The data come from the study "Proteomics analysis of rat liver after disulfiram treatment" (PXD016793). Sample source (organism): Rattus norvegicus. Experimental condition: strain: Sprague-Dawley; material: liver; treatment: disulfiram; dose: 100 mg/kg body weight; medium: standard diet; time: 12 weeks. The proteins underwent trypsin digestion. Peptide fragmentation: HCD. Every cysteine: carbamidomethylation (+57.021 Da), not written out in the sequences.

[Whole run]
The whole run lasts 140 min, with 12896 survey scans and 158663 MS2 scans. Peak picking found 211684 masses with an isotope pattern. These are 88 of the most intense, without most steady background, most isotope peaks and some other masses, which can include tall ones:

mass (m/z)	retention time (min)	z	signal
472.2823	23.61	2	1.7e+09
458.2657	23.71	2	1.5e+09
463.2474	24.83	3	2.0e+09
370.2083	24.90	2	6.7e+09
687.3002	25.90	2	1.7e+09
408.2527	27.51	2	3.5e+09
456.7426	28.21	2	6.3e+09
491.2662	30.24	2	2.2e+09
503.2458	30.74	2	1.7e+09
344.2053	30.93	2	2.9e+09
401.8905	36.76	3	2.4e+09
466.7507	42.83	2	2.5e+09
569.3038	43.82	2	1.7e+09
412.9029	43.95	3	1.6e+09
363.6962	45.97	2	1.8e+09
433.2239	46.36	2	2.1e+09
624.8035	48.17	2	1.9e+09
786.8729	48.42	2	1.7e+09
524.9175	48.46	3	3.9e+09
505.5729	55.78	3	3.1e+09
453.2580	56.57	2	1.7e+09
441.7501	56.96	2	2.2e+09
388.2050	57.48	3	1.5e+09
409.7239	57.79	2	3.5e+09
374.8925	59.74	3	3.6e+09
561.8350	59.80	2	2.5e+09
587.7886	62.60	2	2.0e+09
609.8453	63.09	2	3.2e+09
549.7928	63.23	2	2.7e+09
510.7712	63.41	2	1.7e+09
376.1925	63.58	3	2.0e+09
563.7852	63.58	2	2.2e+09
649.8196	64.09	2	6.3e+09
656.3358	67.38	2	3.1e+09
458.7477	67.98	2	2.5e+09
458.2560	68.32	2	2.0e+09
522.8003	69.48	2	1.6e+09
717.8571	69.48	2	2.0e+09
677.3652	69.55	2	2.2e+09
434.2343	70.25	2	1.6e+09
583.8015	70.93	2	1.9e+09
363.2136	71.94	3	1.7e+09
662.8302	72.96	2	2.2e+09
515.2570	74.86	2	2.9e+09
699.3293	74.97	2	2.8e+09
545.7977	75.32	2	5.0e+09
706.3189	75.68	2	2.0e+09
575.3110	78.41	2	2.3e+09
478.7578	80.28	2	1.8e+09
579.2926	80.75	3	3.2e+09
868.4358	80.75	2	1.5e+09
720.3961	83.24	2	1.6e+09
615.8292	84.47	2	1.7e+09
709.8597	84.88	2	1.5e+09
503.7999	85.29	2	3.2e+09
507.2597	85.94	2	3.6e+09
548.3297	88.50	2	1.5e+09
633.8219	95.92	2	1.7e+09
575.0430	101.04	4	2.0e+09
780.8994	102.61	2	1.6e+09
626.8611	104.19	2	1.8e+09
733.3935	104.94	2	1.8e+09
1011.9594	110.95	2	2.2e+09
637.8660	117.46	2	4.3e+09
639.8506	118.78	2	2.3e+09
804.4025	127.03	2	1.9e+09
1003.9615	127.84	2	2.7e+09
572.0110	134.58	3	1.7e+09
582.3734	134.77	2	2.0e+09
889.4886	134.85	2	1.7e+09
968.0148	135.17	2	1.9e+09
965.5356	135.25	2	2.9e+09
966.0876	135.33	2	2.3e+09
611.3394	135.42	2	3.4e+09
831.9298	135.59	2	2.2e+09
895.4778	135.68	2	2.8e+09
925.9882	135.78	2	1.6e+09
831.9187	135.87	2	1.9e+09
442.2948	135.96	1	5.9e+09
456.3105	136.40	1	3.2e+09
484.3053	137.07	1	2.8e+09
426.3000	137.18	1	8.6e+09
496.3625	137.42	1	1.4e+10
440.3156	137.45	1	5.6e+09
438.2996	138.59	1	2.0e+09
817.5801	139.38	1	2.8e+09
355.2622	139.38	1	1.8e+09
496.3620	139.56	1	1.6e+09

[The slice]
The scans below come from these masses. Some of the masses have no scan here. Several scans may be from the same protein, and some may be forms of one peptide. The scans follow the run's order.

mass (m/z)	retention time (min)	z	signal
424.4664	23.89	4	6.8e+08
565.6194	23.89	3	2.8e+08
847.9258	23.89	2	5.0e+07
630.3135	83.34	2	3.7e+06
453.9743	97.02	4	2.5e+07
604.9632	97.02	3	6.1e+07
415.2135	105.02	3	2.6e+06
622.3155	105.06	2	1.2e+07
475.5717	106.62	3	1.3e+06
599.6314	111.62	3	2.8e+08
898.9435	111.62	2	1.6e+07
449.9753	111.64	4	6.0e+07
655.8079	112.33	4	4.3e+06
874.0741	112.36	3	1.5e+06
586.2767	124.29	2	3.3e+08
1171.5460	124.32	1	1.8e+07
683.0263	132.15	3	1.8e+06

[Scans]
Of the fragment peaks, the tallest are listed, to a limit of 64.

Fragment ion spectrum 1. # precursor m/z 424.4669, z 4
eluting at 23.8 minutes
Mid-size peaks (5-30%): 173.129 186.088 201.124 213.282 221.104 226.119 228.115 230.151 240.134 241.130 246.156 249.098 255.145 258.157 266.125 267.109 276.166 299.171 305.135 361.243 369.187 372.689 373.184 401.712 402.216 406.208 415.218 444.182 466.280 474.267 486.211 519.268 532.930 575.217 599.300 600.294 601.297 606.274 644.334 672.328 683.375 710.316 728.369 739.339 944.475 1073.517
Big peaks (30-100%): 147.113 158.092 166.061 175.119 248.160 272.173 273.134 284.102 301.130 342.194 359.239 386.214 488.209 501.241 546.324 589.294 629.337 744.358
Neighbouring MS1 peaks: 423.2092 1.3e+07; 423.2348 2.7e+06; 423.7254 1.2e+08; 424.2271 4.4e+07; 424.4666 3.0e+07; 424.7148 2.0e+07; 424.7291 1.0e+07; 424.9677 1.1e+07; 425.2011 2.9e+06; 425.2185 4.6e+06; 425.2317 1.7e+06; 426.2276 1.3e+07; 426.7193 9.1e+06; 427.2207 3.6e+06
Proposed peptide: VKEHQESLDKDNPR (confident, 99%)
Peak assignments: y1 (175.12); y4 (501.24); y3 (386.21); y2 (272.17); b10-NH3^2+ (589.29); y1-NH3 (158.09); y5 (629.34); y6 (744.36); y10^2+ (601.30); y2-NH3 (255.15); y3-NH3 (369.19); y9 (1073.52); y8 (944.48); y6^2+ (372.69)

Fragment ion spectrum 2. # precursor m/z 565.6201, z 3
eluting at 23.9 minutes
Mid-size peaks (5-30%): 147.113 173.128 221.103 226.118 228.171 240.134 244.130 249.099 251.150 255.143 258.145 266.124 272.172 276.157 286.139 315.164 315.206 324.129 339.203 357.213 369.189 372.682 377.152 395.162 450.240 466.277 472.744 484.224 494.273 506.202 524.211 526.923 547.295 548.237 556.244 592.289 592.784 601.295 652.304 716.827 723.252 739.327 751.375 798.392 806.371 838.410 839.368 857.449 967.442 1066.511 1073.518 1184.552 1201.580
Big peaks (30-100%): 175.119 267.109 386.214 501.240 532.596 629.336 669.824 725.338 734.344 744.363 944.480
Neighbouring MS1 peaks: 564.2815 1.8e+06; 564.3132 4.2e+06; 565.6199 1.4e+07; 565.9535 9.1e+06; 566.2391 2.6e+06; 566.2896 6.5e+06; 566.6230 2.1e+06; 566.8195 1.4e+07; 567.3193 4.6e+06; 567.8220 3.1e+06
Same neutral mass as scan 1, in a different charge state and at about the same time. Shared peaks include scan 1's y3, y4, y5, y6, y6^2+, y8, y9 and y10^2+.
Proposed peptide: VKEHQESLDKDNPR (confident, 99%)
Peak assignments: y4 (501.24); y6 (744.36); y12^2+ (734.34); y3 (386.21); y5 (629.34); y11^2+ (669.82); int EH (267.11); y1 (175.12); y8 (944.48); y13^3+ (532.60); y12-H2O^2+ (725.34); y13^2+ (798.39); y9 (1073.52); y2 (272.17); y10 (1201.58); int EH-H2O (249.10); b2 (228.17); y7 (857.45); b3 (357.21); y10-NH3^2+ (592.78); int KE (258.15); int HQ (266.12); y10^2+ (601.30); y8^2+ (472.74); int KE-H2O (240.13); b7 (838.41); b9 (1066.51); y6^2+ (372.68); b4 (494.27); y2-NH3 (255.14); y10-NH3 (1184.55); y10-H2O^2+ (592.29); y3-NH3 (369.19); b6 (751.38); b3-H2O (339.20); int DK (244.13); int EHQE (524.21); a4 (466.28)

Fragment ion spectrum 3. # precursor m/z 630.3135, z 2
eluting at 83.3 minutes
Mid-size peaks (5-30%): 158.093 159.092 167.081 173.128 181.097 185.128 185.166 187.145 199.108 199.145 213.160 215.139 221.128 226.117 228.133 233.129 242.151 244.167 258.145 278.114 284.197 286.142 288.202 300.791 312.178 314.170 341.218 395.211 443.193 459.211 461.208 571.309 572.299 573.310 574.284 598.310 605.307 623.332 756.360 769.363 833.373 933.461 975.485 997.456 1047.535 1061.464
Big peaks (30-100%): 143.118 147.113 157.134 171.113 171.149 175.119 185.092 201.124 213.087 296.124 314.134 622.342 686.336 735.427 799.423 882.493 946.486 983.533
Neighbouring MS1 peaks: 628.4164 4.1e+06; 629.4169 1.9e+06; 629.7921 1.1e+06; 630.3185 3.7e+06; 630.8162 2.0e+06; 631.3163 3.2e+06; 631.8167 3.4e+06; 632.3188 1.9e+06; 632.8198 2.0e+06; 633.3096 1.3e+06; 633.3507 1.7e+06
Proposed peptide: DPTFLNLM[+15.9949]HR (confident, 99%)
Peak assignments: b3-H2O (296.12); y6 (799.42); y5 (686.34); y1 (175.12); a2 (185.09); b3 (314.13); y6-CH4SO (735.43); y5-CH4SO (622.34); y7-CH4SO (882.49); y7 (946.49); b2 (213.09); int PT-CO (171.11); y2 (312.18); int LNL (341.22); y8 (1047.54); b4-H2O (443.19); y4 (572.30); y3-CH4SO (395.21); int PT-H2O (181.10); y3 (459.21); b4 (461.21); int PT (199.11); b5 (574.28); a3 (286.14); p-CH4SO^2+ (598.31); int LN (228.13); y1-NH3 (158.09)

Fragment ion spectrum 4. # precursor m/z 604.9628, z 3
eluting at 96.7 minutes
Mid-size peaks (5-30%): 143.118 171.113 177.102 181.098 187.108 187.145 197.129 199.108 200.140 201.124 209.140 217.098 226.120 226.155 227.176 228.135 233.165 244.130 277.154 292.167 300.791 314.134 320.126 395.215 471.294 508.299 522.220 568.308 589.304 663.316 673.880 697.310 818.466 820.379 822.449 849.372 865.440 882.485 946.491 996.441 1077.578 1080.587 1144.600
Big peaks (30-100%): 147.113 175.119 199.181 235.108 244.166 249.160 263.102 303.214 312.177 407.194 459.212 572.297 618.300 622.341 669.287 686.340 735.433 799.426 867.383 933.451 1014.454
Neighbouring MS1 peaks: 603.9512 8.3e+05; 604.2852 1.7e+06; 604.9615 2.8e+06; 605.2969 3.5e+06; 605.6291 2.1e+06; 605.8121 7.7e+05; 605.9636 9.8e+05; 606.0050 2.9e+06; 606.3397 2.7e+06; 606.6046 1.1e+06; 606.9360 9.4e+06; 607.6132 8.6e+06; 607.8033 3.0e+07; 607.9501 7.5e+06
Against scan 3, the neutral mass is about 553.25 Da heavier. Shared peaks include that scan's y1, y2, y3, y4, y5, y6 and y7. Shifted by that mass: scan 3's b3 to 867.38 (b7 here), b4 to 1014.45 (b8 here).
Proposed peptide: FDYKDPTFLNLM[+15.9949]HR (confident, 99%)
Peak assignments: y5 (686.34); y5-CH4SO (622.34); y1 (175.12); a2 (235.11); b5 (669.29); b2 (263.10); b8 (1014.45); b7 (867.38); y2 (312.18); y6 (799.43); int DYK (407.19); y4 (572.30); y3 (459.21); y7 (946.49); y3-CH4SO (395.22); y4-CH4SO (508.30); int DYKD (522.22); b7-H2O (849.37); y9-CH4SO (1080.59); y9 (1144.60); int DPT (314.13); b8-H2O (996.44)

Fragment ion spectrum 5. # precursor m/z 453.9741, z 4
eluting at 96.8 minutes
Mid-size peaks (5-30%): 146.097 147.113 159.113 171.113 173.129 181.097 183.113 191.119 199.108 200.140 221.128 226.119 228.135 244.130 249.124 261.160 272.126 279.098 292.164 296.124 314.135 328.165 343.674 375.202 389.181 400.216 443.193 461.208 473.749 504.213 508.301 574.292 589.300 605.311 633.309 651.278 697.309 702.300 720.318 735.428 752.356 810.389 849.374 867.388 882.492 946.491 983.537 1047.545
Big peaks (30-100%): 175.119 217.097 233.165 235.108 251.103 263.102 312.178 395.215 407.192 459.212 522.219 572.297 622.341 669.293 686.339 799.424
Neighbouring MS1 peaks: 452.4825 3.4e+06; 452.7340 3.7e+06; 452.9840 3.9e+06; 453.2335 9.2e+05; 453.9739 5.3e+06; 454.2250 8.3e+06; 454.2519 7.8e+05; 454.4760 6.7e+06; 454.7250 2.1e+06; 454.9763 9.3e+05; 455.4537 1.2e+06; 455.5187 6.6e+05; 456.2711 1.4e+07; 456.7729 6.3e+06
Same neutral mass as scan 4, in a different charge state and at about the same time. The peaks in common include scan 4's b7, y1, y2, y3, y4, y5, y6 and y7.
Proposed peptide: FDYKDPTFLNLM[+15.9949]HR (confident, 99%)
Peak assignments: y5 (686.34); y5-CH4SO (622.34); y2 (312.18); y1 (175.12); a2 (235.11); y3-CH4SO (395.22); y3 (459.21); int DYKD (522.22); y4 (572.30); b2 (263.10); y6 (799.42); b5 (669.29); int DYK (407.19); y6-CH4SO (735.43); y4-CH4SO (508.30); b7 (867.39); y7 (946.49); y7-CH4SO (882.49); y6^2+ (400.22); b7-H2O (849.37); y7^2+ (473.75); b5-H2O (651.28); int DPT (314.14); y5^2+ (343.67); int DPT-H2O (296.12); y8-CH4SO (983.54); int FLN (375.20); y8 (1047.55)

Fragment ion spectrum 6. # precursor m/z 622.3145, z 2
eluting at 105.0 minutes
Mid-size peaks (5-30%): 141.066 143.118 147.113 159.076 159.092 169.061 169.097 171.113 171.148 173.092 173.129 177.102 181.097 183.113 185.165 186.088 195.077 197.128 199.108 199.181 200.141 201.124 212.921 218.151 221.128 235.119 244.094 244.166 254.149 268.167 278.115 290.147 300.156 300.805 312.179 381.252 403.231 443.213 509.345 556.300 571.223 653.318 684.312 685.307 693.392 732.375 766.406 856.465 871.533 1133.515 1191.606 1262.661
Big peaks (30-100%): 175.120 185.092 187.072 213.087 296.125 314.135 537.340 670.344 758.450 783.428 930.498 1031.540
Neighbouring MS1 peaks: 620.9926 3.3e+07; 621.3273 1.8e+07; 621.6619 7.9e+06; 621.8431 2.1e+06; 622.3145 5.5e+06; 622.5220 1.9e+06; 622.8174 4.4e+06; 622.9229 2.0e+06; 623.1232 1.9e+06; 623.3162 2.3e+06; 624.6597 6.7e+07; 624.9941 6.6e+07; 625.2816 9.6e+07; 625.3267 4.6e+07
Compared with scan 3, this peptide measures about 16.00 Da lighter. The peaks in common include scan 3's b2, b3, y1 and y2. Shifted by that mass: that scan's y3 to 443.21, y4 to 556.30, y5 to 670.34, y6 to 783.43, y7 to 930.50.
Proposed peptide: DPTFLNLMHR (confident, 99%)
Peak assignments: y6 (783.43); y5 (670.34); y1 (175.12); y7 (930.50); a2 (185.09); b3-H2O (296.13); y8 (1031.54); b3 (314.14); b2 (213.09); y3 (443.21); y4 (556.30); y2 (312.18); int PT-CO (171.11); int PT (199.11); y6-NH3 (766.41); int PT-H2O (181.10); b2-H2O (195.08); y5-NH3 (653.32)

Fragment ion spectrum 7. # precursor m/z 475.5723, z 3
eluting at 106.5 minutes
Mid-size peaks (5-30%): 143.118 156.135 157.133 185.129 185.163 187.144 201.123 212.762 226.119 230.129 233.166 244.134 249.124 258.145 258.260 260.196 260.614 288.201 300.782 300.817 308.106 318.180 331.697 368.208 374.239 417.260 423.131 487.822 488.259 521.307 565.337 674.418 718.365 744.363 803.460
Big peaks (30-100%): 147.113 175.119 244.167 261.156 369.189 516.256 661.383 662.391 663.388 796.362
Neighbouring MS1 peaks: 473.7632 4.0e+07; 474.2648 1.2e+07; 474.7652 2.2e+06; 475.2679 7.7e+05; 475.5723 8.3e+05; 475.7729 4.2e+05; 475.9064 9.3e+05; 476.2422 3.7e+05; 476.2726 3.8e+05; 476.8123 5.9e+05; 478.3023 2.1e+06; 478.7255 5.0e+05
Proposed peptide: PRDFIDCFLNK (confident, 99%)
Peak assignments: b4 (516.26); y1 (147.11); y2 (261.16); b3 (369.19); y6 (796.36); a4 (488.26); b6 (744.36); y3 (374.24); int DCF (423.13); y4 (521.31)

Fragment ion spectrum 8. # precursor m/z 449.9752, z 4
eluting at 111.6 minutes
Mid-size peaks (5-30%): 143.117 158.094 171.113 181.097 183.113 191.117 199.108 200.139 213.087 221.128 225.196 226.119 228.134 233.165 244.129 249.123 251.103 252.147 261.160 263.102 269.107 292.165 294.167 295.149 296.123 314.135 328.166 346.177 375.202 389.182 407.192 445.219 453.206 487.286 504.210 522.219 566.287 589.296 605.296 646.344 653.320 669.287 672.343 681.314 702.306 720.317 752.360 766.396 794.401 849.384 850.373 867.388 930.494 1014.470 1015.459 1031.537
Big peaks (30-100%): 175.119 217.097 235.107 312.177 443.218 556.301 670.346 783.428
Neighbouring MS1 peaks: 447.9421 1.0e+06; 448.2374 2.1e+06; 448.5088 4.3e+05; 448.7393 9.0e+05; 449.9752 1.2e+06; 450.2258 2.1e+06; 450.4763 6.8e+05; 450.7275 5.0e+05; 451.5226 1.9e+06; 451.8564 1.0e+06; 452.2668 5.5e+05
Compared with scan 4, the neutral mass is about 15.99 Da lighter. Recurring here: scan 4's b2, b5, b7, y1 and y2. Moved by the same mass: scan 4's y3 to 443.22, y4 to 556.30, y5 to 670.35, y6 to 783.43, y7 to 930.49.
Proposed peptide: FDYKDPTFLNLMHR (confident, 99%)
Peak assignments: y5 (670.35); y3 (443.22); y2 (312.18); y1 (175.12); y4 (556.30); y6 (783.43); a2 (235.11); int FL-CO (233.17); b7 (867.39); b2 (263.10); int DYKD (522.22); b5 (669.29); int DYK (407.19); y7 (930.49); int TF-CO (221.13); y5-NH3 (653.32); int LN (228.13); int PT-CO (171.11); int PT (199.11); int YK (292.17); int KD (244.13); int PT-H2O (181.10); int LN-CO (200.14); int FL (261.16); y2-NH3 (295.15); int PTF-H2O (328.17); b7-H2O (849.38); int TF (249.12); y6-NH3 (766.40); int DPT-H2O (296.12); y8 (1031.54); int FLN (375.20); y2-H2O (294.17); int DPT (314.14); int PTF (346.18); int MH (269.11); int DP (213.09); y1-NH3 (158.09)

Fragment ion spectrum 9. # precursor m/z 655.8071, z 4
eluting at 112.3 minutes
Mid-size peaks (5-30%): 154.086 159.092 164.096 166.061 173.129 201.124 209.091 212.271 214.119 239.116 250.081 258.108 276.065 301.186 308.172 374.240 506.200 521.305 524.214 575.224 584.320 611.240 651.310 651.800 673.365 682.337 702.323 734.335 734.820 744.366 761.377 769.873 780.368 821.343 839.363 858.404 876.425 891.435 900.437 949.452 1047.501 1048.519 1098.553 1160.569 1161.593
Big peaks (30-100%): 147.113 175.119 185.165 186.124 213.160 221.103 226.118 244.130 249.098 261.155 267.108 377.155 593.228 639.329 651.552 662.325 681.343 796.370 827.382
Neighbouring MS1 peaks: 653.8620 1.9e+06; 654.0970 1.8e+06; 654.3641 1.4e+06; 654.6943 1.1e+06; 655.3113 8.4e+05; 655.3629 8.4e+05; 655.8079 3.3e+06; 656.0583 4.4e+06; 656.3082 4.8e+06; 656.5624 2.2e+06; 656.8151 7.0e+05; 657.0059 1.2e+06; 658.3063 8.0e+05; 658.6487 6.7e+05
Against scan 7, the neutral mass is about 1195.50 Da heavier. The peaks in common include that scan's y1, y2, y3, y4 and y6.
Proposed peptide: EHQESLDKDNPRDFIDCFLNK (confident, 99%)
Peak assignments: b2-H2O (249.10); y2 (261.16); b2 (267.11); y1 (147.11); b3-H2O (377.16); y2-NH3 (244.13); y5 (681.34); y6 (796.37); y13^2+ (827.38); p-NH3^4+ (651.55); b5-H2O (593.23); p-NH3^4+ isotope (651.80); p-H2O^4+ (651.31); b4-H2O (506.20); y3 (374.24); int SL (201.12); int PRDFID (744.37); int SL-CO (173.13); y12^2+ (769.87); b4 (524.21); int QE (258.11); b7-H2O (821.34); y14^2+ (891.44); a2 (239.12); int DC (276.07); b5 (611.24); y4 (521.31)

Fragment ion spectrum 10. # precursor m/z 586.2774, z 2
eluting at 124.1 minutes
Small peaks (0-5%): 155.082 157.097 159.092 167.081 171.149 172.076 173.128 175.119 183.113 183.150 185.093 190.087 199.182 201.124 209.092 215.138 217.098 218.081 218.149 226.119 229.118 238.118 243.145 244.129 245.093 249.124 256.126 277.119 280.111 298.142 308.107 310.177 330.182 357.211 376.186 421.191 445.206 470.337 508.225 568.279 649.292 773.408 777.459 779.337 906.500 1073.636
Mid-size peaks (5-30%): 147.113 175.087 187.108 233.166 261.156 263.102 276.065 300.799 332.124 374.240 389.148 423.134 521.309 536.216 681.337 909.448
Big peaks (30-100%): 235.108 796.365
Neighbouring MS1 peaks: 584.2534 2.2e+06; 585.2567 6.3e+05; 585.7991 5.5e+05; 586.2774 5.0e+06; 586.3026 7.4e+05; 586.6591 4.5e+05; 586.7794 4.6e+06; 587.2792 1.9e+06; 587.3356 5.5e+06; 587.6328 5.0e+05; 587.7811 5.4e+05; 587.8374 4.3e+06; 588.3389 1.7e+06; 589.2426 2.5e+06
Against scan 7, the neutral mass is about 253.15 Da lighter. Recurring here: scan 7's y1, y2, y3, y4 and y6. Shifted by that mass: that scan's b4 to 263.10 (b2 here).
Proposed peptide: DFIDCFLNK (confident, 99%)
Peak assignments: a2 (235.11); y6 (796.37); b2 (263.10); y7 (909.45); y2 (261.16); y5 (681.34); int DCF (423.13); int DC (276.07); y1 (147.11); y3 (374.24); int FIDC (536.22); int IDC (389.15); y4 (521.31); y2-NH3 (244.13); int CF (308.11); int ID-CO (201.12); int CF-CO (280.11); b2-H2O (245.09); int ID (229.12); int CFL (421.19); y6-NH3 (779.34); y3-NH3 (357.21); y2-H2O (243.15); b3 (376.19)

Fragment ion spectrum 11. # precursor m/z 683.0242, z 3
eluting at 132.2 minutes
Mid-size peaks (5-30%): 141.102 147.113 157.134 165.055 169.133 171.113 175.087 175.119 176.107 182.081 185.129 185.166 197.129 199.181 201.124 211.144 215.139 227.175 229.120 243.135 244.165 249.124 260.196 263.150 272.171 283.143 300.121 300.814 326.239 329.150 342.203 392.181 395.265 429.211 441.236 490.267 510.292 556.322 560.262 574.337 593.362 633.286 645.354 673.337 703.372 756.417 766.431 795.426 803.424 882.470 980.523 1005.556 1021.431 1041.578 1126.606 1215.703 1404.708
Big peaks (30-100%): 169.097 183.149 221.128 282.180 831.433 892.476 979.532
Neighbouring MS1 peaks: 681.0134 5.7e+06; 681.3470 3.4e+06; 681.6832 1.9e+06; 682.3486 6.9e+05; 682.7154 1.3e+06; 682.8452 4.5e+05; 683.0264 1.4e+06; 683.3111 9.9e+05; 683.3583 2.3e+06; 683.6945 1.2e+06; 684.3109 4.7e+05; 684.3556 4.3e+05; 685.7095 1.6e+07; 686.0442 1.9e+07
Proposed peptide: TFPAIIDYFPGSHNQVLK (fairly confident, 90%)
Peak assignments: a2 (221.13); y9 (979.53); int PAI (282.18); b2 (249.12); y1 (147.11); int PAIID (510.29); y10 (1126.61); y9^2+ (490.27); y4^2+ (244.17); y8 (882.47); int IDY (392.18); int PAII (395.27); int IID (342.20); y2 (260.20)

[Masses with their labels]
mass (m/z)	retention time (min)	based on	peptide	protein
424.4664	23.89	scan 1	VKEHQESLDKDNPR	Cyp2c11
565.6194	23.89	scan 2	VKEHQESLDKDNPR	Cyp2c11
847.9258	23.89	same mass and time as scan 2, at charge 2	VKEHQESLDKDNPR	Cyp2c11
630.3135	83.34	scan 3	DPTFLNLM[+15.9949]HR	Cyp2c11
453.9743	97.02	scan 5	FDYKDPTFLNLM[+15.9949]HR	Cyp2c11
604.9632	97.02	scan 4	FDYKDPTFLNLM[+15.9949]HR	Cyp2c11
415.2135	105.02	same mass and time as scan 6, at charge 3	DPTFLNLMHR	Cyp2c11
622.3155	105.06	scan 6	DPTFLNLMHR	Cyp2c11
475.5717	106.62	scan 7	PRDFIDCFLNK	Cyp2c11
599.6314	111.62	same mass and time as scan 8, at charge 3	FDYKDPTFLNLMHR	Cyp2c11
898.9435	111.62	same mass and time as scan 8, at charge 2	FDYKDPTFLNLMHR	Cyp2c11
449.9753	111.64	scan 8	FDYKDPTFLNLMHR	Cyp2c11
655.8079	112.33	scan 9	EHQESLDKDNPRDFIDCFLNK	Cyp2c11
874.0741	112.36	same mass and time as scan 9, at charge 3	EHQESLDKDNPRDFIDCFLNK	Cyp2c11
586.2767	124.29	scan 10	DFIDCFLNK	Cyp2c11
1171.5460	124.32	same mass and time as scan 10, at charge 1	DFIDCFLNK	Cyp2c11
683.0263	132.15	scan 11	TFPAIIDYFPGSHNQVLK	Cyp2c11

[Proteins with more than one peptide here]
- Scans 1, 2, 3, 4, 5, 6, 7, 8, 9, 10 and 11: 7 peptides of Cytochrome P450 2C11 (Cyp2c11, P08683). These scans cover residues 187-200, 218-235 and 248-270 of its 500 residues.